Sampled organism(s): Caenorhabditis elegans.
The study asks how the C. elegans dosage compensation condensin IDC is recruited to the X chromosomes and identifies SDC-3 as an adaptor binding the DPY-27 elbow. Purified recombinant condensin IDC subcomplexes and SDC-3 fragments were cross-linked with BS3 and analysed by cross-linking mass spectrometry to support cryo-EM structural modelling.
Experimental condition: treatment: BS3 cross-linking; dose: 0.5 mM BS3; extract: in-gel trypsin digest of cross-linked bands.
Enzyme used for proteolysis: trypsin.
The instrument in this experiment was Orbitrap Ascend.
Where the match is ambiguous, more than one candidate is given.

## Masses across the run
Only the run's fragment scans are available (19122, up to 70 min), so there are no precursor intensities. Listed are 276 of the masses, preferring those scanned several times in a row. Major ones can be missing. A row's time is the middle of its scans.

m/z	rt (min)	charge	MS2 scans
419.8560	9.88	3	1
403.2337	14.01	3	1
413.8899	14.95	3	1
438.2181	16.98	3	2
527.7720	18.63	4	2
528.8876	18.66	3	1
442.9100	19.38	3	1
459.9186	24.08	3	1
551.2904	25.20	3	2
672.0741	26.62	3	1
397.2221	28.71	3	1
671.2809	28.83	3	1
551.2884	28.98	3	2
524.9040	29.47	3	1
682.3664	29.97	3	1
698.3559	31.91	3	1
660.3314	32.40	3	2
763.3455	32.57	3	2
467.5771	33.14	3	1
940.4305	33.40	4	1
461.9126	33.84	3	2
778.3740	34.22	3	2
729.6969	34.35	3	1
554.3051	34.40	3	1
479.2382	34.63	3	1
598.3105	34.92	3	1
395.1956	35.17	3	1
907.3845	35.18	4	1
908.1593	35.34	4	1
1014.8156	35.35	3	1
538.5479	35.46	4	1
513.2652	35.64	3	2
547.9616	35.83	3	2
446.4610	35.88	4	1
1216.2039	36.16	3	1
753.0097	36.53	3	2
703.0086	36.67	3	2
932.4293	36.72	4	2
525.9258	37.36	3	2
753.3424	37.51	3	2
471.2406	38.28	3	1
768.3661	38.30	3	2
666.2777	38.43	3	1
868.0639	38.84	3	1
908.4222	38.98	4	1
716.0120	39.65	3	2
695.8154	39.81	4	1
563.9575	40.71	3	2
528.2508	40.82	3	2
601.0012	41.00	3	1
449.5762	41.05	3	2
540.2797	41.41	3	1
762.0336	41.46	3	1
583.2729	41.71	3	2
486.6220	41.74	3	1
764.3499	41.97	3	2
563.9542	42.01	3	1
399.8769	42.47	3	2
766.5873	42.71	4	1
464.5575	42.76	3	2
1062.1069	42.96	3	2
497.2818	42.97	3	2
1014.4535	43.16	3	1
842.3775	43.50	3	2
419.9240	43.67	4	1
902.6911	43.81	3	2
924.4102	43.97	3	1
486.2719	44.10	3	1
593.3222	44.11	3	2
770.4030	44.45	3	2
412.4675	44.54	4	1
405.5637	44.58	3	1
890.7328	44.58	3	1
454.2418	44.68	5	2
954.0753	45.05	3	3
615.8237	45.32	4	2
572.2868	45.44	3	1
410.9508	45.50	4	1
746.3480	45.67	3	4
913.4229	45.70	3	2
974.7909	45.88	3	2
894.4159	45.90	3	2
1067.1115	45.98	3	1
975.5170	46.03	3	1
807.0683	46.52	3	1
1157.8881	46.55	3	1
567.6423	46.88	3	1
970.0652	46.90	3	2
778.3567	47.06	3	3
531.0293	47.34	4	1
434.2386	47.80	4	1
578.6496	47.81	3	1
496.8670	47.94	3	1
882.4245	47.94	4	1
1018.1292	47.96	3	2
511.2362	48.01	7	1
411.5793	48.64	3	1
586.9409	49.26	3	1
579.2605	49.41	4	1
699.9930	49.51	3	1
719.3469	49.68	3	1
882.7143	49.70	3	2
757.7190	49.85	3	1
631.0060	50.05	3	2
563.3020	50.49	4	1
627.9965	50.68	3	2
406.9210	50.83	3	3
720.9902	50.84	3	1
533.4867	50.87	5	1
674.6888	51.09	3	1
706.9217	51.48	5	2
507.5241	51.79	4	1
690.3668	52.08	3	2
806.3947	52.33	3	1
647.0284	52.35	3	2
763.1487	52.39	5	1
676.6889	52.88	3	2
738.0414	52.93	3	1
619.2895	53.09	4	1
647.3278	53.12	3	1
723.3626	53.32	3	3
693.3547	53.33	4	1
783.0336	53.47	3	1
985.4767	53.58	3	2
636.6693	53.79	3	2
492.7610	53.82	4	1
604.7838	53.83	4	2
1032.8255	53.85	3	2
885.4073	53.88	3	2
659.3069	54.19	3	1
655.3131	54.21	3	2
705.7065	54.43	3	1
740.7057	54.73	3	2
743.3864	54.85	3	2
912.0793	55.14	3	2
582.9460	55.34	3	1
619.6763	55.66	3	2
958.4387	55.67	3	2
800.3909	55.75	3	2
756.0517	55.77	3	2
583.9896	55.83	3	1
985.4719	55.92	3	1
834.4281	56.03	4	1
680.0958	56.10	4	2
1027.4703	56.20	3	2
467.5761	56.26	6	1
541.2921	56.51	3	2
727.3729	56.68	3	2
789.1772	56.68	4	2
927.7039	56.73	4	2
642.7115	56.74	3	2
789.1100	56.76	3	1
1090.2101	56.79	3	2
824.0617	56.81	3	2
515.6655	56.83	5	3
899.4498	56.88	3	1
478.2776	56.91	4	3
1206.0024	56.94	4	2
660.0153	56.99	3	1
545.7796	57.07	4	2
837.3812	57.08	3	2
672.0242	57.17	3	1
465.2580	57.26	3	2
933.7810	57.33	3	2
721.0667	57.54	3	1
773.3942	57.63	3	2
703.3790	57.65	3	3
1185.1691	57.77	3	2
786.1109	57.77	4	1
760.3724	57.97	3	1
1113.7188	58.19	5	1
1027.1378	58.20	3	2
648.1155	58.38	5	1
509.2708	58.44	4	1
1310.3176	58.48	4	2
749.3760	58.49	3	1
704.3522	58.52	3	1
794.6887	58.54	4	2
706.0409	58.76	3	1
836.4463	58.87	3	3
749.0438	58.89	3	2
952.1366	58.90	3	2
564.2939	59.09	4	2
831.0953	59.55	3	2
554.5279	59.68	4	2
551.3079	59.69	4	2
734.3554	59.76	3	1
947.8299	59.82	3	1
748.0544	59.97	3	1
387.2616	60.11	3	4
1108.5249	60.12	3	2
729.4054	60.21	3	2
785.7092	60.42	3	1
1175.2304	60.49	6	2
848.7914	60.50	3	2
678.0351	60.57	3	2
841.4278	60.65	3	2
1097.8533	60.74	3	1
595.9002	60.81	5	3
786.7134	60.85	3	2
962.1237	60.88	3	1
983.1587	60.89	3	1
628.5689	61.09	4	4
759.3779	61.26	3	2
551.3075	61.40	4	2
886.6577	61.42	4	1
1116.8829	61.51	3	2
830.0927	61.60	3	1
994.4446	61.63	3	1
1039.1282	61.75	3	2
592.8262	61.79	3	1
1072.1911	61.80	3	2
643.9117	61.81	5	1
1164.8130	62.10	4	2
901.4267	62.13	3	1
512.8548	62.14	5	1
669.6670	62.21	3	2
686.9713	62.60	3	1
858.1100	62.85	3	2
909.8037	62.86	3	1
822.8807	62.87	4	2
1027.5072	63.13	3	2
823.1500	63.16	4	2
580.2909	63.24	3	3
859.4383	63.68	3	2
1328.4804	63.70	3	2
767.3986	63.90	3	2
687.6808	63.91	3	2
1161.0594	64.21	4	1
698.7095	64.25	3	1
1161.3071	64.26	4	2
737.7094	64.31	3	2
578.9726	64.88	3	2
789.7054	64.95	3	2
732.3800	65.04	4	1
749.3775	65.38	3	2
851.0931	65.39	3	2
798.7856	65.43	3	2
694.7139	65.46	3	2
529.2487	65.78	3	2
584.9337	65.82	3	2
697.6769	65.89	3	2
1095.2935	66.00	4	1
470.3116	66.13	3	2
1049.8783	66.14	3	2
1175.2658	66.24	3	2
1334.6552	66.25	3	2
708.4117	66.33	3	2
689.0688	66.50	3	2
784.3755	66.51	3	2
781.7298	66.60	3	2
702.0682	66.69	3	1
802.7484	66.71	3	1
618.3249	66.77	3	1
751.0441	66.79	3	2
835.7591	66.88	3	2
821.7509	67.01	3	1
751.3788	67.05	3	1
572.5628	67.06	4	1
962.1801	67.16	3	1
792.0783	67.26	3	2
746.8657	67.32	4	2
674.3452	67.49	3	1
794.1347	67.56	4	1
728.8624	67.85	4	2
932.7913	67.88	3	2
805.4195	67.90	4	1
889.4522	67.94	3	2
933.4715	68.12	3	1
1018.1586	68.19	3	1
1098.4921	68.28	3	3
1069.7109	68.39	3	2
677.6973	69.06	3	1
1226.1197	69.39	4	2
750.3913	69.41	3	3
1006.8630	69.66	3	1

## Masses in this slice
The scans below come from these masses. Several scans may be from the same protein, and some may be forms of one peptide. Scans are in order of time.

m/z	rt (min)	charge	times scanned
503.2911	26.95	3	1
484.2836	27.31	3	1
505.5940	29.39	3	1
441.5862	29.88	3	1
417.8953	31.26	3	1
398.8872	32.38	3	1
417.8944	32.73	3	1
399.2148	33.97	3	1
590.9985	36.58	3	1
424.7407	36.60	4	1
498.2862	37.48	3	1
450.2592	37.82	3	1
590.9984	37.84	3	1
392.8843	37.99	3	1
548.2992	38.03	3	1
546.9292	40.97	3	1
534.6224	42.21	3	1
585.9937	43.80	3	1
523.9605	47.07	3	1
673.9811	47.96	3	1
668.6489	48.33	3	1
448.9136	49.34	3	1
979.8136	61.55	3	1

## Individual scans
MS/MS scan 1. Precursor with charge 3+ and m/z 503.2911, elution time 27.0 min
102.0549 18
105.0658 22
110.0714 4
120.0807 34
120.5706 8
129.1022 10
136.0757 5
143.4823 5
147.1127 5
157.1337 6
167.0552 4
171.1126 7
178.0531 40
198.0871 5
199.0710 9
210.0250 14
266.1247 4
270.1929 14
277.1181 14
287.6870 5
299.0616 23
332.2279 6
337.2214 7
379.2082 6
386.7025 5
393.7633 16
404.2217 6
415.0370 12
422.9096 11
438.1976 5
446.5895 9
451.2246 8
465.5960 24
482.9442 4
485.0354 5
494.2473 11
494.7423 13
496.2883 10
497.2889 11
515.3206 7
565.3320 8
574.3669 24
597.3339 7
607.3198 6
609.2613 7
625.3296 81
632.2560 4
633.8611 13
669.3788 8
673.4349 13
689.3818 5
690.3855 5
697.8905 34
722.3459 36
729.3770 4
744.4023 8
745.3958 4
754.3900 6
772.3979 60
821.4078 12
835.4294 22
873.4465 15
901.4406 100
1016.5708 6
Candidates, best first:
- IGAHIDDIVNKK[+57.0215]K (strong, 85%)
Matched peaks: {"imm(H)": 110.0714, "y_1-H2O": 129.1022, "y_1": 147.1127, "b_2": 171.1126, "int GAH": 266.1247, "y_4++": 287.6870, "y_2": 332.2279, "y_5++": 337.2214, "b_4": 379.2082, "y_6++": 393.7633, "y_10+++": 422.9096, "y_11+++": 446.5895, "y_12+++": 465.5960, "precursor-H2O+++": 497.2889, "y_9++": 565.3320, "y_4": 574.3669, "b_6": 607.3198, "y_10++": 633.8611, "y_11++": 669.3788, "y_5": 673.4349, "y_12-NH3++": 689.3818, "y_12++": 697.8905, "b_7": 722.3459, "b_8": 835.4294, "y_8": 1016.5708}

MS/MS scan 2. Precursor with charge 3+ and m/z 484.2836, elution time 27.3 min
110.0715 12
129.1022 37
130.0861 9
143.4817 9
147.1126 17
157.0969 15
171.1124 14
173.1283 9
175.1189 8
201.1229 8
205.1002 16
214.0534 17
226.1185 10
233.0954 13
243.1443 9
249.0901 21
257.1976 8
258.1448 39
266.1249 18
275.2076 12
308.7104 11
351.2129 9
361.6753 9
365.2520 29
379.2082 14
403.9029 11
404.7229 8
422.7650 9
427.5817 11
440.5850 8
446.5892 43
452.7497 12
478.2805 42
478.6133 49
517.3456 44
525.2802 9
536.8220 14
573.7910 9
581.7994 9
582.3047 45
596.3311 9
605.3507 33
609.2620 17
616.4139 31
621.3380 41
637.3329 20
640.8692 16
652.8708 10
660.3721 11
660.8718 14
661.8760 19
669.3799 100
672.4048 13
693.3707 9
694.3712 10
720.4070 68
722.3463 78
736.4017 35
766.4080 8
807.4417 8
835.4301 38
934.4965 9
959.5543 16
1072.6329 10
Relative to scan 1, this peptide measures about 57.02 Da lighter. Shared peaks include scan 1's b_2, b_4, b_7, b_8 and y_1. Shifted by that mass, divided by the ion's charge: scan 1's y_2 to 275.2076, y_4 to 517.3456, y_5 to 616.4139, y_5++ to 308.7104, y_6++ to 365.2520.
Candidates, best first:
- IGAHIDDIVNKKK (very strong, 99%)
Matched peaks: {"imm(H)": 110.0715, "y_1-H2O": 129.1022, "y_1-NH3": 130.0861, "y_1": 147.1126, "b_2": 171.1124, "int NK": 243.1443, "y_2-H2O": 257.1976, "int GAH": 266.1249, "y_2": 275.2076, "y_5++": 308.7104, "a_4": 351.2129, "b_7++": 361.6753, "y_6++": 365.2520, "b_4": 379.2082, "y_10+++": 403.9029, "y_7++": 422.7650, "y_11+++": 427.5817, "y_12+++": 446.5892, "precursor-H2O+++": 478.2805, "precursor-NH3+++": 478.6133, "y_4": 517.3456, "y_9++": 536.8220, "y_10++": 605.3507, "y_5": 616.4139, "y_11++": 640.8692, "b_12++": 652.8708, "y_12-H2O++": 660.3721, "y_12-NH3++": 660.8718, "y_12++": 669.3799, "b_7": 722.3463, "b_8": 835.4301, "b_9": 934.4965, "y_8": 959.5543, "y_9": 1072.6329}

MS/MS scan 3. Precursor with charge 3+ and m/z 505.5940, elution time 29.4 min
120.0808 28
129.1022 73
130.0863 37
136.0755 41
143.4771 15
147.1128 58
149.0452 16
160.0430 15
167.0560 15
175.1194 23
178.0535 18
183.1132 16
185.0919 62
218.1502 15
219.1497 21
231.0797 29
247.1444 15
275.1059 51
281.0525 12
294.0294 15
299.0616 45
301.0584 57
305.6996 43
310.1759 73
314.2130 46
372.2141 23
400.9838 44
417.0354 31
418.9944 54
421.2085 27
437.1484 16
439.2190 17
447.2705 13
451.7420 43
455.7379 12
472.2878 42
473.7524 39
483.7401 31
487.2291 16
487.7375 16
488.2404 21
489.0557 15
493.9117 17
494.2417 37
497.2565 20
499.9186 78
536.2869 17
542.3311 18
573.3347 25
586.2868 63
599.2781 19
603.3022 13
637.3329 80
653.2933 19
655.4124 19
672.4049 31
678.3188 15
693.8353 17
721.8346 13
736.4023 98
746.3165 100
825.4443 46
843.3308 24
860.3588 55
Candidates, best first:
- KKVGELNC[+57.0215]FEYK (very strong, 99%)
Matched peaks: {"imm(F)": 120.0808, "b_2++": 129.1022, "y_1-NH3": 130.0863, "imm(Y)": 136.0755, "y_1": 147.1128, "y_2": 310.1759, "y_3-H2O": 421.2085, "int C[+57.0215]FE": 437.1484, "y_3": 439.2190, "y_7++": 487.2291, "precursor-NH3+++": 499.9186, "b_5": 542.3311, "y_4": 586.2868, "b_10++": 603.3022, "b_6": 655.4124, "y_11++": 693.8353, "y_5": 746.3165, "y_6-NH3": 843.3308, "y_6": 860.3588}

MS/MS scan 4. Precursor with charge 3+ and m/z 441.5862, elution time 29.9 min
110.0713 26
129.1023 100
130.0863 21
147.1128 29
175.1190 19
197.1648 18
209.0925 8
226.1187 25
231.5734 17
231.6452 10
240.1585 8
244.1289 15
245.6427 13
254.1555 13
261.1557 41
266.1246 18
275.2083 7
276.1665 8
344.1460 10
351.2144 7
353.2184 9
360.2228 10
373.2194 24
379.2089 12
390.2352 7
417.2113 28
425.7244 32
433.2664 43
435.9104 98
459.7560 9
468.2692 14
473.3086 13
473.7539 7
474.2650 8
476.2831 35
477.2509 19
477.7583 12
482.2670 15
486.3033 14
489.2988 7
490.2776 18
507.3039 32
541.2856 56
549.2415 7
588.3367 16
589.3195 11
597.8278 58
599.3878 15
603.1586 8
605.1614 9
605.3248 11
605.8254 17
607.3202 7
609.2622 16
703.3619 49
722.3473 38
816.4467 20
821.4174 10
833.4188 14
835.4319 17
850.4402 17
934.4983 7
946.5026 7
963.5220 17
Candidates, best first:
- KIGAHIDDIVNK (very strong, 99%)
Matched peaks: {"imm(H)": 110.0713, "y_1-H2O": 129.1023, "y_1-NH3": 130.0863, "y_1": 147.1128, "y_2-NH3": 244.1289, "b_5-NH3++": 245.6427, "b_5++": 254.1555, "y_2": 261.1557, "int GAH": 266.1246, "int IDD": 344.1460, "b_4-NH3": 353.2184, "y_3": 360.2228, "int IGAH": 379.2089, "b_8-NH3++": 417.2113, "b_8++": 425.7244, "precursor-NH3+++": 435.9104, "y_4": 473.3086, "b_9-NH3++": 473.7539, "y_8++": 477.2509, "b_9++": 482.2670, "b_5-NH3": 490.2776, "b_5": 507.3039, "y_10++": 541.2856, "y_5": 588.3367, "y_11-NH3++": 589.3195, "y_11++": 597.8278, "y_6": 703.3619, "y_7": 816.4467, "b_8-NH3": 833.4188, "b_8": 850.4402, "b_9-NH3": 946.5026, "b_9": 963.5220}

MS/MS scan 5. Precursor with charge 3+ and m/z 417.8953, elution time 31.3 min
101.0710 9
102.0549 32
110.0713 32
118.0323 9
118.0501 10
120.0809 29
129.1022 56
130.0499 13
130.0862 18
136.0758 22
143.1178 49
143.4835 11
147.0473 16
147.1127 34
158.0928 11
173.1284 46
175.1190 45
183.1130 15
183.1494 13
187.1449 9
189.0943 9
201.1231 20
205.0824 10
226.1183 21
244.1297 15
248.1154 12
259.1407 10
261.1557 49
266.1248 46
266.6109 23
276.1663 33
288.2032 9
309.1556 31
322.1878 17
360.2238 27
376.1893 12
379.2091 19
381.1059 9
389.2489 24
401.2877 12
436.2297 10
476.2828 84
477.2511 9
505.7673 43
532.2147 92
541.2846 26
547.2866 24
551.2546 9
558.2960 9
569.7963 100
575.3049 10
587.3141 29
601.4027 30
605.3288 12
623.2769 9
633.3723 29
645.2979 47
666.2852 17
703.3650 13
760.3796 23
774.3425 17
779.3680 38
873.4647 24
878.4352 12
Candidates, best first:
- IGAHID[+57.0215]DIVNK (very weak, 35%)
- IGAHIDD[+57.0215]IVNK (very weak, 35%)
Matched peaks (best match): {"imm(H)": 110.0713, "y_1-H2O": 129.1022, "y_1-NH3": 130.0862, "a_2": 143.1178, "y_1": 147.1127, "y_2-NH3": 244.1297, "y_2": 261.1557, "int GAH": 266.1248, "int AHI": 322.1878, "y_3": 360.2238, "b_4": 379.2091, "y_8++": 505.7673, "y_9++": 541.2846, "y_10++": 569.7963, "y_6": 760.3796, "b_7": 779.3680, "y_7": 873.4647}

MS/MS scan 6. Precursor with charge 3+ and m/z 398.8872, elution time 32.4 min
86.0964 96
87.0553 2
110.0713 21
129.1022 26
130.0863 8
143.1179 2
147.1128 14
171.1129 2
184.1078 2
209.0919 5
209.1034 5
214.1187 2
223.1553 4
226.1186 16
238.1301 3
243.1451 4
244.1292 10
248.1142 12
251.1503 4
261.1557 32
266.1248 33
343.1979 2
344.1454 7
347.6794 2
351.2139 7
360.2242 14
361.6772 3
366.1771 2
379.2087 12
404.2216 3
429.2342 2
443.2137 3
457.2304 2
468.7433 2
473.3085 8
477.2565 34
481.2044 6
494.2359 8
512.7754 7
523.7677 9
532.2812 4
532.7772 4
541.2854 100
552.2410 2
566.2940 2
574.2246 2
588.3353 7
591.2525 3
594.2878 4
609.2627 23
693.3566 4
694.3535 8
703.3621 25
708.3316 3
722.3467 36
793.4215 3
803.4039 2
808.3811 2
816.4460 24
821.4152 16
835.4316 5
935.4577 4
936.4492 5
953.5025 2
Against scan 4, this peptide measures about 128.10 Da lighter. Shared peaks include that scan's y_2, y_3, y_4, y_5, y_6, y_7, y_8++ and y_10++. Moved by the same mass, divided by the ion's charge: scan 4's b_5 to 379.2087 (b_4 here), b_8 to 722.3467 (b_7 here), b_8++ to 361.6772 (b_7++ here), b_9 to 835.4316 (b_8 here).
Candidates, best first:
- IGAHIDDIVNK (very strong, 99%)
Matched peaks: {"imm(L/I)": 86.0964, "imm(N)": 87.0553, "imm(H)": 110.0713, "y_1-H2O": 129.1022, "y_1-NH3": 130.0863, "a_2": 143.1179, "y_1": 147.1128, "b_2": 171.1129, "int AH": 209.1034, "int VN": 214.1187, "int HI-CO": 223.1553, "y_2-H2O": 243.1451, "y_2-NH3": 244.1292, "int HI": 251.1503, "y_2": 261.1557, "int GAH": 266.1248, "y_3-NH3": 343.1979, "int IDD": 344.1454, "a_4": 351.2139, "y_3": 360.2242, "b_7++": 361.6772, "int HID": 366.1771, "b_4": 379.2087, "int DDIV": 443.2137, "int IDDI": 457.2304, "y_8-NH3++": 468.7433, "y_4": 473.3085, "y_8++": 477.2565, "int HIDD": 481.2044, "y_9++": 512.7754, "y_10-H2O++": 532.2812, "y_10-NH3++": 532.7772, "y_10++": 541.2854, "y_5": 588.3353, "a_7": 694.3535, "y_6": 703.3621, "b_7": 722.3467, "y_7": 816.4460, "b_8": 835.4316, "y_8": 953.5025}

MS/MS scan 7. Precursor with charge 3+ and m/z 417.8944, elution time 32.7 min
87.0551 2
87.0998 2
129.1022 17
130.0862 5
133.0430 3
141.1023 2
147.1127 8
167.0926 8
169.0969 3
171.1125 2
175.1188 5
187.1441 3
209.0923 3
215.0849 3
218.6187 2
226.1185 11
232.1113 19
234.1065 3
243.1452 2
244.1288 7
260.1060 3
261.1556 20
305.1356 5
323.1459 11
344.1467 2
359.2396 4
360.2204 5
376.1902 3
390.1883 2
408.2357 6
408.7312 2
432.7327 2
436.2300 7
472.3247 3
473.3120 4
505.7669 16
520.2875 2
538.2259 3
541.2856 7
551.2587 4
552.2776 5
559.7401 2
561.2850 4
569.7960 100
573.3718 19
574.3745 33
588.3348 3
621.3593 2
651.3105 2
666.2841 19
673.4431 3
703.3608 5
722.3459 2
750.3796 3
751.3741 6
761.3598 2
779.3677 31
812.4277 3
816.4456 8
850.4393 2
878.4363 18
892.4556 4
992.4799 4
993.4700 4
Against scan 6, this peptide measures about 57.02 Da heavier. Recurring here: scan 6's b_2, y_1, y_2, y_3, y_4, y_5, y_6 and y_7. Shifted by that mass, divided by the ion's charge: that scan's b_4 to 436.2300, b_7 to 779.3677, b_7++ to 390.1883, b_8 to 892.4556, y_8++ to 505.7669.
Candidates, best first:
- IGAH[+57.0215]IDDIVNK (strong, 90%)
Matched peaks: {"imm(N)": 87.0551, "y_1-H2O": 129.1022, "y_1-NH3": 130.0862, "y_1": 147.1127, "b_2": 171.1125, "b_4++": 218.6187, "y_2-H2O": 243.1452, "y_2-NH3": 244.1288, "y_2": 261.1556, "int GAH[+57.0215]": 323.1459, "int IDD": 344.1467, "y_3": 360.2204, "b_7++": 390.1883, "a_4": 408.2357, "y_7++": 408.7312, "b_4": 436.2300, "y_4": 473.3120, "y_8++": 505.7669, "int H[+57.0215]IDD": 538.2259, "y_9++": 541.2856, "y_10-NH3++": 561.2850, "y_10++": 569.7960, "y_5": 588.3348, "y_6": 703.3608, "a_7": 751.3741, "b_7-H2O": 761.3598, "b_7": 779.3677, "y_7": 816.4456, "b_8": 892.4556}

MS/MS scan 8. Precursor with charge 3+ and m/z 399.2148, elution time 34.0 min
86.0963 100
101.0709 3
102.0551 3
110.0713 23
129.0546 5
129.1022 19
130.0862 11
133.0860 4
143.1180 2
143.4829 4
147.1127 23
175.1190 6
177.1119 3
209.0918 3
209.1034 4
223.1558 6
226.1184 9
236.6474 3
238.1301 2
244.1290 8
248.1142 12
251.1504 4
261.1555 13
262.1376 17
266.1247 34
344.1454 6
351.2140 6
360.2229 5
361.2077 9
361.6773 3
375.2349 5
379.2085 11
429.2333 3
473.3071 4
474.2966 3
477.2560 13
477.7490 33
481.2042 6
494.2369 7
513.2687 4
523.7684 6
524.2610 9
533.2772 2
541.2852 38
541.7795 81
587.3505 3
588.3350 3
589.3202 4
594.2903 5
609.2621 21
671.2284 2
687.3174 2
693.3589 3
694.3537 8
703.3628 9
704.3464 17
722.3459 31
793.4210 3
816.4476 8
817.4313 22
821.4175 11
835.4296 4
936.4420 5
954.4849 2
Compared with scan 6, this peptide measures about 0.98 Da heavier. The peaks in common include scan 6's b_4, b_7, b_7++, b_8 and y_1. Shifted by that mass: scan 6's y_2 to 262.1376, y_3 to 361.2077, y_4 to 474.2966, y_5 to 589.3202, y_6 to 704.3464.
Candidates, best first:
- IGAHIDDIVN[+0.9840]K (strong, 95%)
Matched peaks: {"imm(L/I)": 86.0963, "imm(H)": 110.0713, "y_1-H2O": 129.1022, "y_1-NH3": 130.0862, "a_2": 143.1180, "y_1": 147.1127, "int AH": 209.1034, "int HI-CO": 223.1558, "y_2-H2O": 244.1290, "int HI": 251.1504, "y_2": 262.1376, "int GAH": 266.1247, "int IDD": 344.1454, "a_4": 351.2140, "y_3": 361.2077, "b_7++": 361.6773, "b_4": 379.2085, "y_4": 474.2966, "y_8++": 477.7490, "int HIDD": 481.2042, "y_9++": 513.2687, "y_10++": 541.7795, "y_5": 589.3202, "y_6-NH3": 687.3174, "a_7": 694.3537, "y_6": 704.3464, "b_7": 722.3459, "y_7": 817.4313, "b_8": 835.4296, "y_8": 954.4849}

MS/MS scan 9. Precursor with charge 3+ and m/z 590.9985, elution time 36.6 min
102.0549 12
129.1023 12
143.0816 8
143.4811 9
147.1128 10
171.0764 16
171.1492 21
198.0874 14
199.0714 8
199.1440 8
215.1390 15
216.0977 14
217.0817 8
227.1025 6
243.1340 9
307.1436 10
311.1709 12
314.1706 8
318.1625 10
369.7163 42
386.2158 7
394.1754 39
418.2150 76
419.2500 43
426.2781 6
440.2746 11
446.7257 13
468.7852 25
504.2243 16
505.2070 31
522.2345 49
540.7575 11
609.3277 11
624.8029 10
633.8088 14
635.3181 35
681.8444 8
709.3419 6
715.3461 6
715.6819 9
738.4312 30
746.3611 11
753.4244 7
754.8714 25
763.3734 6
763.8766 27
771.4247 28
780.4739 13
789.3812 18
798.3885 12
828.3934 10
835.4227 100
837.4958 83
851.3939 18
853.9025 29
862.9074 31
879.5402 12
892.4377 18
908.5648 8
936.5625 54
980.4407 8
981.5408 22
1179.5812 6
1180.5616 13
Candidates, best first:
- KIRPAD[+57.0215]VVPETIM[+15.9949]TK (very weak, 15%)
- K[+57.0215]IRPADVVPETIM[+15.9949]TK (very weak, 15%)
- [+57.0215]-KIRPADVVPETIM[+15.9949]TK (very weak, 5%)
Matched peaks (best match): {"imm(E)": 102.0549, "y_1-H2O": 129.1023, "y_1": 147.1128, "b_6++": 369.7163, "y_7-CH4SO++": 386.2158, "y_7++": 418.2150, "b_7++": 419.2500, "b_8++": 468.7852, "y_5": 609.3277, "b_6": 738.4312, "y_7-CH4SO": 771.4247, "y_7": 835.4227, "b_7": 837.4958, "a_8": 908.5648, "b_8": 936.5625}

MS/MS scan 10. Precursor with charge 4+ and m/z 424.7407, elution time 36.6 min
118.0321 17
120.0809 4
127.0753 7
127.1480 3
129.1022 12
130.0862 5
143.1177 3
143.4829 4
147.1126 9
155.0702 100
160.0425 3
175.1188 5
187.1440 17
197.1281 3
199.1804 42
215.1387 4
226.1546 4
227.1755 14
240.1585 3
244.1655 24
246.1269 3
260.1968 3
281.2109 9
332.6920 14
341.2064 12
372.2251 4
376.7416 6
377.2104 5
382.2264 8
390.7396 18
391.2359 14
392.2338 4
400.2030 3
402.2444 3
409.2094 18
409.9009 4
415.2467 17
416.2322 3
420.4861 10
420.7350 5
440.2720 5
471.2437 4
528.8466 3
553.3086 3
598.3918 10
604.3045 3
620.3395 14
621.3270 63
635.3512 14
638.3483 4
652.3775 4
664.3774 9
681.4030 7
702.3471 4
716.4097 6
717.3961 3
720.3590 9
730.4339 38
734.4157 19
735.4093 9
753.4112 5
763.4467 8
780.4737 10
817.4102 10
Candidates, best first:
- KIRPADVVPETIM[+15.9949]T[-18.0106]K (very weak, 15%)
- KIRPADVVPET[-18.0106]IM[+15.9949]TK (very weak, 15%)
- KIRPADVVPE[-18.0106]TIM[+15.9949]TK (very weak, 5%)
Matched peaks (best match): {"y_1-H2O": 129.1022, "y_1-NH3": 130.0862, "y_1": 147.1126, "b_6-NH3++": 332.6920, "b_6++": 341.2064, "y_7-CH4SO++": 377.2104, "b_7-NH3++": 382.2264, "b_7++": 390.7396, "y_7-H2O++": 400.2030, "y_7++": 409.2094, "precursor-NH3++++": 420.4861, "precursor-NH3++++ 13C": 420.7350, "b_8++": 440.2720, "b_6-NH3": 664.3774, "b_6": 681.4030, "y_6-H2O": 702.3471, "y_6": 720.3590, "y_7-CH4SO": 753.4112, "b_7-NH3": 763.4467, "b_7": 780.4737, "y_7": 817.4102}

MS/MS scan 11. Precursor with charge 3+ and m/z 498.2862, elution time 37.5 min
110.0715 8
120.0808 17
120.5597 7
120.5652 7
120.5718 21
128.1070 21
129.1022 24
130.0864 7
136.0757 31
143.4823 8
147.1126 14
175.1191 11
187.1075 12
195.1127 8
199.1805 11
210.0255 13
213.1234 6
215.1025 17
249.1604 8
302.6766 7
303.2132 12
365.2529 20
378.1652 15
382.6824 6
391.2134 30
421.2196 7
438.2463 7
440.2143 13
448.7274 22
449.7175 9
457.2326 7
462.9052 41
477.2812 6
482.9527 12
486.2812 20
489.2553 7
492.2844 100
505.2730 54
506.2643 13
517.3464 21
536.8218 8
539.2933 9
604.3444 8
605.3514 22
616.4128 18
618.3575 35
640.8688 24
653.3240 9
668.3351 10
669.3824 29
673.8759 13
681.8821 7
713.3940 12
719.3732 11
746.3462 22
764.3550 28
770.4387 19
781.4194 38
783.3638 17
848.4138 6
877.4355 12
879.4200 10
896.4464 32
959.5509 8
Against scan 2, the neutral mass is about 42.01 Da heavier. The peaks in common include that scan's y_4, y_5, y_6++, y_8, y_9++, y_10++, y_11++ and y_12++. Shifted by that mass, divided by the ion's charge: scan 2's b_2 to 213.1234, b_4 to 421.2196, b_7 to 764.3550, b_7++ to 382.6824, b_8 to 877.4355.
Candidates, best first:
- [+42.0106]-IGAHIDDIVNKKK (strong, 85%)
Matched peaks: {"imm(H)": 110.0715, "a_1": 128.1070, "y_1-H2O": 129.1022, "y_1-NH3": 130.0864, "y_1": 147.1126, "b_2-H2O": 195.1127, "b_2": 213.1234, "y_6++": 365.2529, "b_7++": 382.6824, "b_4": 421.2196, "int IDDI": 457.2326, "precursor-H2O+++": 492.2844, "y_4": 517.3464, "y_9++": 536.8218, "y_10++": 605.3514, "y_5": 616.4128, "y_11++": 640.8688, "y_12++": 669.3824, "b_12++": 673.8759, "b_7-H2O": 746.3462, "b_7": 764.3550, "b_8": 877.4355, "y_8": 959.5509}

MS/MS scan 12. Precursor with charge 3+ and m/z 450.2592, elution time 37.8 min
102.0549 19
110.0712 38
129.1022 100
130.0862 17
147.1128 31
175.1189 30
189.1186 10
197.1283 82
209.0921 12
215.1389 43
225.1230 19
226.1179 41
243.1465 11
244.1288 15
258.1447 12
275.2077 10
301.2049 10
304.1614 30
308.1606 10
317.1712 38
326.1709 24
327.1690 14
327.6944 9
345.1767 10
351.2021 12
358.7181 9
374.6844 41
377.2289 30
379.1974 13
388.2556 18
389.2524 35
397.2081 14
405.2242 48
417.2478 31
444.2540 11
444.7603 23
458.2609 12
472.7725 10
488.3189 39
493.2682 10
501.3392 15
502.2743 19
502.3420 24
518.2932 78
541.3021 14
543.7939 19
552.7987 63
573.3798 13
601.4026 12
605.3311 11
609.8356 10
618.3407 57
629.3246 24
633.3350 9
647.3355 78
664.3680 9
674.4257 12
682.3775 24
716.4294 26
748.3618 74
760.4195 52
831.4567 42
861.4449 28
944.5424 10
Candidates, best first:
- [+26.0157]-IGAHIDDIVNKK (moderate, 70%)
Matched peaks: {"imm(H)": 110.0712, "y_1-H2O": 129.1022, "y_1-NH3": 130.0862, "y_1": 147.1128, "b_2": 197.1283, "y_2": 275.2077, "y_5++": 301.2049, "b_6++": 317.1712, "y_6++": 358.7181, "b_7++": 374.6844, "a_4": 377.2289, "y_3": 389.2524, "b_4": 405.2242, "precursor-H2O+++": 444.2540, "y_8++": 472.7725, "y_4": 488.3189, "y_9++": 541.3021, "y_5": 601.4026, "y_11++": 605.3311, "b_6": 633.3350, "y_6": 716.4294, "b_7": 748.3618, "y_7": 831.4567, "b_8": 861.4449, "y_8": 944.5424}

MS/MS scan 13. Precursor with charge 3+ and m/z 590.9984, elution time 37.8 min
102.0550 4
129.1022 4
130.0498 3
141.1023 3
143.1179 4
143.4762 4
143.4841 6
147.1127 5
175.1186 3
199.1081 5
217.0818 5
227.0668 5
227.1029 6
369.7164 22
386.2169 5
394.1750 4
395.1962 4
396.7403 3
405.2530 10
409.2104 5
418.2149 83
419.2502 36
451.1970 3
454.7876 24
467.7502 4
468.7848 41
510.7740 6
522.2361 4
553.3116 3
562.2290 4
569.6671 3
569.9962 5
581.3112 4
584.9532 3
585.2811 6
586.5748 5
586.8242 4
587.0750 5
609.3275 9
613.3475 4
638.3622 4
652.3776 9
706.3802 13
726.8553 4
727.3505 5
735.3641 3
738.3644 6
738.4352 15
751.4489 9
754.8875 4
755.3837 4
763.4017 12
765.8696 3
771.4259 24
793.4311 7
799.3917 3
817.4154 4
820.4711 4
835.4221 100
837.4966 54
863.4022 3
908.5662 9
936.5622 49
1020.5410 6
Candidates, best first:
- K[+57.0215]IRPADVVPETIM[+15.9949]TK (weak, 55%)
- [+57.0215]-KIRPADVVPETIM[+15.9949]TK (very weak, 30%)
Matched peaks (best match): {"imm(E)": 102.0550, "y_1-H2O": 129.1022, "b_2-H2O++": 141.1023, "y_1": 147.1127, "int PE-CO": 199.1081, "int PE": 227.1029, "b_6++": 369.7164, "y_7-CH4SO++": 386.2169, "y_3": 395.1962, "y_7-H2O++": 409.2104, "y_7++": 418.2149, "b_7++": 419.2502, "y_8++": 467.7502, "b_8++": 468.7848, "precursor-CH4SO+++": 569.6671, "precursor-CH4SO+++ 13C": 569.9962, "y_5": 609.3275, "y_6": 738.3644, "y_7-CH4SO": 771.4259, "y_14++": 793.4311, "y_7-H2O": 817.4154, "b_7-NH3": 820.4711, "y_7": 835.4221, "b_7": 837.4966, "a_8": 908.5662, "b_8": 936.5622}

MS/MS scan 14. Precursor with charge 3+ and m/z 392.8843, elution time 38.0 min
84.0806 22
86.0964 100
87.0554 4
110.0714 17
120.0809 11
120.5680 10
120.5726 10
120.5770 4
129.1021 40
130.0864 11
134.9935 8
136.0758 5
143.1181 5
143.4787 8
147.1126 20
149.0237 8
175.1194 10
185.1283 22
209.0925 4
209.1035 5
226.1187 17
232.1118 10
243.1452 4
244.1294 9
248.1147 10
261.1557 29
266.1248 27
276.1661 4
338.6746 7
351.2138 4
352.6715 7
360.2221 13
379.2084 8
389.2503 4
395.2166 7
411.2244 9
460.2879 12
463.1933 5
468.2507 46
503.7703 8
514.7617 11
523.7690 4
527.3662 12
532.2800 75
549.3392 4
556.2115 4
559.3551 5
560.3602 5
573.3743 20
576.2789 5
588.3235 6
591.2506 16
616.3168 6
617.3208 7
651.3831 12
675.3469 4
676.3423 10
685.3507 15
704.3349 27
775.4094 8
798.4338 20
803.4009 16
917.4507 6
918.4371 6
Relative to scan 6, the neutral mass is about 18.01 Da lighter. Recurring here: scan 6's b_4, y_1, y_2 and y_3. Moved by the same mass, divided by the ion's charge: that scan's b_7 to 704.3349, b_7++ to 352.6715, y_6 to 685.3507, y_7 to 798.4338, y_8++ to 468.2507.
Candidates, best first:
- IGAHID[-18.0106]DIVNK (moderate, 70%)
- IGAHIDD[-18.0106]IVNK (very weak, 20%)
Matched peaks (best match): {"imm(K-NH3)": 84.0806, "imm(L/I)": 86.0964, "imm(N)": 87.0554, "imm(H)": 110.0714, "y_1-H2O": 129.1021, "y_1-NH3": 130.0864, "a_2": 143.1181, "y_1": 147.1126, "int AH": 209.1035, "y_2-H2O": 243.1452, "y_2-NH3": 244.1294, "y_2": 261.1557, "int GAH": 266.1248, "a_4": 351.2138, "b_7++": 352.6715, "y_3": 360.2221, "b_4": 379.2084, "int HID[-18.0106]D": 463.1933, "y_8++": 468.2507, "y_9++": 503.7703, "y_10-NH3++": 523.7690, "y_10++": 532.2800, "a_7": 676.3423, "y_6": 685.3507, "b_7": 704.3349, "y_7": 798.4338}

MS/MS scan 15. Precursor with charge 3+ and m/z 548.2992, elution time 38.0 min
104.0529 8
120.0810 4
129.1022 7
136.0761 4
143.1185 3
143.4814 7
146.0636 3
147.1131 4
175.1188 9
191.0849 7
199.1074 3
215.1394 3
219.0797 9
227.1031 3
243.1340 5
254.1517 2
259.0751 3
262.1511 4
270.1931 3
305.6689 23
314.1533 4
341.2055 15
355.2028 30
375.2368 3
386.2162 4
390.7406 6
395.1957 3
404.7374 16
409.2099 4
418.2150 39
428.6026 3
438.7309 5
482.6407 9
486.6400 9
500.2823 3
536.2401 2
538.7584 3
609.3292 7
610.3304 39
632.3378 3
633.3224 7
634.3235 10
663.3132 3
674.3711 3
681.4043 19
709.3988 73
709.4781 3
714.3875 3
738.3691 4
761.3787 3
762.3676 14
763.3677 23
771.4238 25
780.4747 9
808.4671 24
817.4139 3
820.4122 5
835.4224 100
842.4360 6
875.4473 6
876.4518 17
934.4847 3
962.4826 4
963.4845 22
Candidates, best first:
- IRPAD[+57.0215]VVPETIM[+15.9949]TK (weak, 60%)
- [+57.0215]-IRPADVVPETIM[+15.9949]TK (very weak, 10%)
Matched peaks (best match): {"imm(M)": 104.0529, "y_1-H2O": 129.1022, "y_1": 147.1131, "b_3-H2O++": 175.1188, "int PE-CO": 199.1074, "int TI": 215.1394, "int PE": 227.1031, "b_2": 270.1931, "b_5++": 305.6689, "b_6++": 355.2028, "y_7-CH4SO++": 386.2162, "y_3": 395.1957, "b_7++": 404.7374, "y_7-H2O++": 409.2099, "y_7++": 418.2150, "y_5": 609.3292, "b_5": 610.3304, "y_6-CH4SO": 674.3711, "a_6": 681.4043, "b_6": 709.3988, "y_6": 738.3691, "y_7-CH4SO": 771.4238, "a_7": 780.4747, "b_7": 808.4671, "y_7-H2O": 817.4139, "y_7": 835.4224, "y_8": 934.4847}

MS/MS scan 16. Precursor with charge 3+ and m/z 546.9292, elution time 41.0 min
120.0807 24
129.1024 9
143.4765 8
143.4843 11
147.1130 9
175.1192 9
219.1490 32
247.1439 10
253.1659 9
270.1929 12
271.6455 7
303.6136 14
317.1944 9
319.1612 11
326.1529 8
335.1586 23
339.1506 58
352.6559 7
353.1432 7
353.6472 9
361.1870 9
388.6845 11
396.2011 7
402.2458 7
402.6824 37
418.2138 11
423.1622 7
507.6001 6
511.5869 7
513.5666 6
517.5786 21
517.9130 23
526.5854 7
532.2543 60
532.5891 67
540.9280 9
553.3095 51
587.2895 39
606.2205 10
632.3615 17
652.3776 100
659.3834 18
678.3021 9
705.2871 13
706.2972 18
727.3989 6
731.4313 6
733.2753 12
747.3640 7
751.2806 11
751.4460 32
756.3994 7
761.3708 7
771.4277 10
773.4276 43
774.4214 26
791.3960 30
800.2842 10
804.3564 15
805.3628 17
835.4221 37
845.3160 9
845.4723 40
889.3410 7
Candidates, best first:
- IRPADVVPETIM[+15.9949]TK with an iron(III) ion in place of three protons (+52.911 Da) (unlocalised) (weak, 40%)
Matched peaks: {"y_1-H2O": 129.1024, "y_1": 147.1130, "b_3-H2O++": 175.1192, "b_2-NH3": 253.1659, "b_2": 270.1929, "b_5++": 303.6136, "b_6++": 353.1432, "b_7++": 402.6824, "y_7++": 418.2138, "precursor-H2O+++": 540.9280, "b_5": 606.2205, "b_6": 705.2871, "y_7-CH4SO": 771.4277, "b_7": 804.3564, "y_7": 835.4221}

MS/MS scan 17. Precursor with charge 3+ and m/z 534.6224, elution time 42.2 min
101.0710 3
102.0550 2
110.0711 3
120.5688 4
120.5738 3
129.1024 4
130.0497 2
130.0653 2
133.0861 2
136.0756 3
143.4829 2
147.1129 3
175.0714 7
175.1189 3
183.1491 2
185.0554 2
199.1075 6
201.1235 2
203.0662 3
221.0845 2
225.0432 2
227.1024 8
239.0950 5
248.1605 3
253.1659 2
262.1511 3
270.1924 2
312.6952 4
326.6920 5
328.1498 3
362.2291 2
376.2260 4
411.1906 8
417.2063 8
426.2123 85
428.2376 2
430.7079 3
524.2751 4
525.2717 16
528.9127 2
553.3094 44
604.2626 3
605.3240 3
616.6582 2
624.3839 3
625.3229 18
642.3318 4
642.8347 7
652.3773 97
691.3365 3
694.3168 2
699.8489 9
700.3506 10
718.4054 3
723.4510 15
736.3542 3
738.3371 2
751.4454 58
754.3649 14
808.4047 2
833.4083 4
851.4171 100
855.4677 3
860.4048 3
Candidates, best first:
- IRPADVVPETIM[+31.9898]TK (strong, 90%)
Matched peaks: {"imm(E)": 102.0550, "y_1-H2O": 129.1024, "y_1": 147.1129, "b_3-H2O++": 175.1189, "int PE-CO": 199.1075, "int PE": 227.1024, "y_2": 248.1605, "b_2-NH3": 253.1659, "b_2": 270.1924, "b_6++": 326.6920, "int PET": 328.1498, "b_7++": 376.2260, "y_3": 411.1906, "y_7-H2O++": 417.2063, "y_7++": 426.2123, "y_4": 524.2751, "b_5": 553.3094, "int PETIM[+31.9898]": 604.2626, "a_6": 624.3839, "y_5": 625.3229, "b_6": 652.3773, "a_7": 723.4510, "y_6-H2O": 736.3542, "b_7": 751.4454, "y_6": 754.3649, "y_7-H2O": 833.4083, "y_7": 851.4171}

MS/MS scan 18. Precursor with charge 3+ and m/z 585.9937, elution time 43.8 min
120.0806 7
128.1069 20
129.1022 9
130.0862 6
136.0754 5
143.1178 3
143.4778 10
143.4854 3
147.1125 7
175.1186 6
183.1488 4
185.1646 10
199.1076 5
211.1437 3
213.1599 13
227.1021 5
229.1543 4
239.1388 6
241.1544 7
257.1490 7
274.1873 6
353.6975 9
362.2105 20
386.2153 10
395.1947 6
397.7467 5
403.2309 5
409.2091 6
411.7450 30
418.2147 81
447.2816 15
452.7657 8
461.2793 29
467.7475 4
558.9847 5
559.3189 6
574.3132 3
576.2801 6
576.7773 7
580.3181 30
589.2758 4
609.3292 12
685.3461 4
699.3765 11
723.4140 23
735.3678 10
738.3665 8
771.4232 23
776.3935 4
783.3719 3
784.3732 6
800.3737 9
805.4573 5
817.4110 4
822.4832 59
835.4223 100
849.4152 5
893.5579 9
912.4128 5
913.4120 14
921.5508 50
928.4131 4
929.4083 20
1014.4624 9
Candidates, best first:
- [+42.0106]-KIRPADVVPETIM[+15.9949]TK (weak, 45%)
- K[+42.0106]IRPADVVPETIM[+15.9949]TK (very weak, 25%)
Matched peaks (best match): {"y_1-H2O": 129.1022, "y_1-NH3": 130.0862, "a_1": 143.1178, "y_1": 147.1125, "int PE-CO": 199.1076, "int PE": 227.1021, "b_6-NH3++": 353.6975, "b_6++": 362.2105, "y_7-CH4SO++": 386.2153, "y_3": 395.1947, "b_7-NH3++": 403.2309, "y_7-H2O++": 409.2091, "b_7++": 411.7450, "y_7++": 418.2147, "b_8-NH3++": 452.7657, "b_8++": 461.2793, "y_8++": 467.7475, "precursor-NH3+++": 580.3181, "y_5": 609.3292, "b_6": 723.4140, "y_6": 738.3665, "y_7-CH4SO": 771.4232, "b_7-NH3": 805.4573, "y_7-H2O": 817.4110, "b_7": 822.4832, "y_7": 835.4223, "a_8": 893.5579, "b_8": 921.5508}

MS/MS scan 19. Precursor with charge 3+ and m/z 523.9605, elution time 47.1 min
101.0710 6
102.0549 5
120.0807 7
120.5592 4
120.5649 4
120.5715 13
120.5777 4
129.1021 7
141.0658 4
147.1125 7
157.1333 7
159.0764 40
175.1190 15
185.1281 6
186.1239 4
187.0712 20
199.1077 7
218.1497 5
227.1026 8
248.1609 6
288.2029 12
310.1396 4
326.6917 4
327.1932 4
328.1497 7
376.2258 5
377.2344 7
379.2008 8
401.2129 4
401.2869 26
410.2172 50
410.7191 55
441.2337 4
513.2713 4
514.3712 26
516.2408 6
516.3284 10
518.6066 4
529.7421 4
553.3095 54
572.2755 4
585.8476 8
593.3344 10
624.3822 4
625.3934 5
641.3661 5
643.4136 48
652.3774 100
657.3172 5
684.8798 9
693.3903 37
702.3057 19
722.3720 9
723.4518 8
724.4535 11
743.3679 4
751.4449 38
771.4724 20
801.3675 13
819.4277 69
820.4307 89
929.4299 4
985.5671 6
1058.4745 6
Against scan 17, this peptide measures about 31.99 Da lighter. Recurring here: that scan's b_5, b_6, b_6++, b_7, b_7++, y_1 and y_2. Moved by the same mass, divided by the ion's charge: that scan's y_3 to 379.2008, y_5 to 593.3344, y_6 to 722.3720, y_7 to 819.4277, y_7++ to 410.2172.
Candidates, best first:
- IRPADVVPETIMTK (very strong, 99%)
Matched peaks: {"imm(E)": 102.0549, "y_1-H2O": 129.1021, "y_1": 147.1125, "b_3-H2O++": 175.1190, "y_2": 248.1609, "int PET-H2O": 310.1396, "b_6++": 326.6917, "int PET": 328.1497, "b_7++": 376.2258, "y_3": 379.2008, "y_7-H2O++": 401.2129, "y_7++": 410.2172, "int PETI": 441.2337, "b_5": 553.3095, "int PETIM": 572.2755, "y_5": 593.3344, "a_6": 624.3822, "b_6": 652.3774, "y_6": 722.3720, "a_7": 723.4518, "b_7": 751.4449, "y_7": 819.4277}

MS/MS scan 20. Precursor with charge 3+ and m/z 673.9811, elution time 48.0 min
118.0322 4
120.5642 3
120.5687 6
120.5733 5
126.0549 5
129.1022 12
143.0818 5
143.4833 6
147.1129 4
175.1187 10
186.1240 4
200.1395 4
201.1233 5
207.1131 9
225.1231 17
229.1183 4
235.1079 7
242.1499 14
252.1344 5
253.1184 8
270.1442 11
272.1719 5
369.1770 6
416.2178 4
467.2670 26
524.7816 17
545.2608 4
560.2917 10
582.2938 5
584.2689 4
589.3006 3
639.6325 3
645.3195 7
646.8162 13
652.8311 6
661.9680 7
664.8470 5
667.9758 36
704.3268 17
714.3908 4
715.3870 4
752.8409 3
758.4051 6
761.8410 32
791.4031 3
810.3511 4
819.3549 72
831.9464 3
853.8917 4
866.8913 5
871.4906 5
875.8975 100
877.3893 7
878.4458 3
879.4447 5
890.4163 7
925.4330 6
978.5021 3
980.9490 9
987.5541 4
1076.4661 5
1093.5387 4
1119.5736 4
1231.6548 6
Candidates, best first:
- [+42.0106]-QVLDDDEDDGFRSTPLR (moderate, 75%)
Matched peaks: {"a_1": 143.0818, "y_1": 175.1187, "int LD-CO": 201.1233, "int LD": 229.1183, "a_2": 242.1499, "b_2-H2O": 252.1344, "b_2-NH3": 253.1184, "b_2": 270.1442, "y_8++": 467.2670, "y_9++": 524.7816, "y_10++": 582.2938, "y_15+++": 584.2689, "y_11++": 646.8162, "precursor-H2O+++": 667.9758, "y_12++": 704.3268, "y_13-H2O++": 752.8409, "y_13++": 761.8410, "y_14-H2O++": 810.3511, "y_14++": 819.3549, "y_15-H2O++": 866.8913, "y_15++": 875.8975, "y_16++": 925.4330}

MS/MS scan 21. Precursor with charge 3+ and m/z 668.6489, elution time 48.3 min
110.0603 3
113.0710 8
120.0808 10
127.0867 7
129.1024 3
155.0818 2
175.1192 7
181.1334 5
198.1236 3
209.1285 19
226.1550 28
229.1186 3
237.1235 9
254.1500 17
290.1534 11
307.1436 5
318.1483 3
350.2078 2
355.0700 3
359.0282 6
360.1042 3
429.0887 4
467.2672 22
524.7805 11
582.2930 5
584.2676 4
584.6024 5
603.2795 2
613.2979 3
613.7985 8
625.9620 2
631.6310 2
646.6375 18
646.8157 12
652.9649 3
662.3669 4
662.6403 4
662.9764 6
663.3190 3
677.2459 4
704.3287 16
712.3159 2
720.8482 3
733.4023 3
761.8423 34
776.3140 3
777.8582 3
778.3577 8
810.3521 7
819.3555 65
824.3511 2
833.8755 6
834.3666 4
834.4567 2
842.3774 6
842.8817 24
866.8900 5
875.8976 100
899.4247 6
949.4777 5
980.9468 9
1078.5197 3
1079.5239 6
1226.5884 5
Candidates, best first:
- [+26.0157]-QVLDDDEDDGFRSTPLR (moderate, 80%)
Matched peaks: {"imm(F)": 120.0808, "a_1": 127.0867, "b_1": 155.0818, "y_1": 175.1192, "a_2": 226.1550, "int LD": 229.1186, "b_2-NH3": 237.1235, "b_2": 254.1500, "b_3-NH3": 350.2078, "int DDE": 360.1042, "y_8++": 467.2672, "y_9++": 524.7805, "y_10++": 582.2930, "y_15+++": 584.2676, "y_15+++ 13C": 584.6024, "y_11++": 646.8157, "precursor-H2O+++": 662.6403, "precursor-NH3+++": 662.9764, "y_12++": 704.3287, "b_6": 712.3159, "y_13++": 761.8423, "b_14++": 810.3521, "y_14++": 819.3555, "y_15-H2O++": 866.8900, "y_15++": 875.8976}

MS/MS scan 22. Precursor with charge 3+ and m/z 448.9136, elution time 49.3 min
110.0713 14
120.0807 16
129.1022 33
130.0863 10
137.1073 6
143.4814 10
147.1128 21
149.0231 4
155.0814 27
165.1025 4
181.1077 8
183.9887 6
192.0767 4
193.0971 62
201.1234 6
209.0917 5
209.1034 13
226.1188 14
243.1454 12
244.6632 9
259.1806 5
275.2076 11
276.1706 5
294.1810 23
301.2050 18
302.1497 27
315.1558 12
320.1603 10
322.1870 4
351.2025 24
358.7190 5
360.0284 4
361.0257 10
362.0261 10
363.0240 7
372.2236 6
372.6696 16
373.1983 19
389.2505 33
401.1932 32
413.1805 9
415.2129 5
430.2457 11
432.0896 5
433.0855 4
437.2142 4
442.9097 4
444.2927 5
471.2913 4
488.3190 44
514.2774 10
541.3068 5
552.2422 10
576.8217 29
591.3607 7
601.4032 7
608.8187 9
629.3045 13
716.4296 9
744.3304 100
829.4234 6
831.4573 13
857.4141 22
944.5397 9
Candidates, best first: unidentified

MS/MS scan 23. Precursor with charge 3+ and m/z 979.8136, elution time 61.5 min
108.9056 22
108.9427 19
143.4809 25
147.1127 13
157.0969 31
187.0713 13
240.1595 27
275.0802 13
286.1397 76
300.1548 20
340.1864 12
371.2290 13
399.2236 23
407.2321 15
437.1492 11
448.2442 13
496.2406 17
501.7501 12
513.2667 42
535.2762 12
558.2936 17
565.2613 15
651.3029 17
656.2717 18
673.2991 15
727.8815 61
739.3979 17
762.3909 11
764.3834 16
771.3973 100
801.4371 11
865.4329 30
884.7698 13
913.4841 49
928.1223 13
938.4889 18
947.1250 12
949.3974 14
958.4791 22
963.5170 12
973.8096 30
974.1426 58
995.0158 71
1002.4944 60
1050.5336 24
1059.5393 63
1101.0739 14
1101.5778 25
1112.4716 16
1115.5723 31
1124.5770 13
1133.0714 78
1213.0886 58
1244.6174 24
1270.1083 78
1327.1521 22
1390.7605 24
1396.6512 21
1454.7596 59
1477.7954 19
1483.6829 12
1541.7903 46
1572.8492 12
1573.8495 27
Candidates, best first:
- KVGELNC[+57.0215]FEYK[+27.9949]SPLEIHTIEDM[+15.9949]IK (very weak, 20%)
- [+27.9949]-KVGELNC[+57.0215]FEYKSPLEIHTIEDM[+15.9949]IK (very weak, 15%)
Matched peaks (best match): {"y_1": 147.1127, "int VGE": 286.1397, "int GEL": 300.1548, "int PLE": 340.1864, "int VGEL": 399.2236, "y_3": 407.2321, "int C[+57.0215]FE": 437.1492, "y_8++": 501.7501, "y_9++": 558.2936, "y_5": 651.3029, "y_12++": 727.8815, "y_13-CH4SO++": 739.3979, "y_13-H2O++": 762.3909, "y_6": 764.3834, "y_13++": 771.3973, "y_7-CH4SO": 801.4371, "y_7": 865.4329, "y_8-CH4SO": 938.4889, "precursor-CH4SO+++": 958.4791, "precursor-H2O+++": 973.8096, "precursor-NH3+++": 974.1426, "y_8": 1002.4944, "y_9": 1115.5723, "y_10": 1244.6174, "y_12-CH4SO": 1390.7605, "b_11": 1396.6512, "y_12": 1454.7596, "y_13-CH4SO": 1477.7954, "b_12": 1483.6829, "y_13": 1541.7903}

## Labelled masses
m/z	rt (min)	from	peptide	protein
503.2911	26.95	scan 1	IGAHIDDIVNKK[+57.0215]K	dpy-26
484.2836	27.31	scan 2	IGAHIDDIVNKKK	dpy-26
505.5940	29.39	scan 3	KKVGELNC[+57.0215]FEYK	dpy-26
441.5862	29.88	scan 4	KIGAHIDDIVNK	dpy-26
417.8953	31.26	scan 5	IGAHID[+57.0215]DIVNK (only a guess)	dpy-26, if the peptide is right
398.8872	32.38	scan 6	IGAHIDDIVNK	dpy-26
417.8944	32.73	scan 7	IGAH[+57.0215]IDDIVNK	dpy-26
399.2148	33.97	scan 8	IGAHIDDIVN[+0.9840]K	dpy-26
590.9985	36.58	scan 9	KIRPAD[+57.0215]VVPETIM[+15.9949]TK (only a guess)	dpy-26, if the peptide is right
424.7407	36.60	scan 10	KIRPADVVPETIM[+15.9949]T[-18.0106]K (only a guess)	dpy-26, if the peptide is right
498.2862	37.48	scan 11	[+42.0106]-IGAHIDDIVNKKK	dpy-26
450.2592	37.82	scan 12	[+26.0157]-IGAHIDDIVNKK (uncertain)	dpy-26, if the peptide is right
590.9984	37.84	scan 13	K[+57.0215]IRPADVVPETIM[+15.9949]TK (site uncertain)	dpy-26
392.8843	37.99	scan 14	IGAHID[-18.0106]DIVNK (site uncertain)	dpy-26
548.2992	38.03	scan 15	IRPAD[+57.0215]VVPETIM[+15.9949]TK (uncertain)	dpy-26, if the peptide is right
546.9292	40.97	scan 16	IRPADVVPETIM[+15.9949]TK, carrying an iron(III) ion in place of three protons (+52.911 Da) at an undetermined site (only a guess)	dpy-26, if the peptide is right
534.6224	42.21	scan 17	IRPADVVPETIM[+31.9898]TK	dpy-26
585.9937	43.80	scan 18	[+42.0106]-KIRPADVVPETIM[+15.9949]TK (only a guess)	dpy-26, if the peptide is right
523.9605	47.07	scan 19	IRPADVVPETIMTK	dpy-26
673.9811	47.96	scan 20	[+42.0106]-QVLDDDEDDGFRSTPLR (uncertain)	dpy-26, if the peptide is right
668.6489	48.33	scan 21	[+26.0157]-QVLDDDEDDGFRSTPLR (uncertain)	dpy-26, if the peptide is right
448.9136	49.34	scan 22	unknown	-
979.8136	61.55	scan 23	KVGELNC[+57.0215]FEYK[+27.9949]SPLEIHTIEDM[+15.9949]IK (only a guess)	dpy-26, if the peptide is right

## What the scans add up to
- Scans 1, 2, 3, 4, 6, 7, 8, 11, 13, 14, 17 and 19: 6 peptides of Condensin complex subunit dpy-26 (dpy-26, G5EGE9). These scans cover residues 39-76 of its 1263 residues. Scans 5, 9, 10, 12, 15, 16, 18, 20, 21 and 23 may belong here too.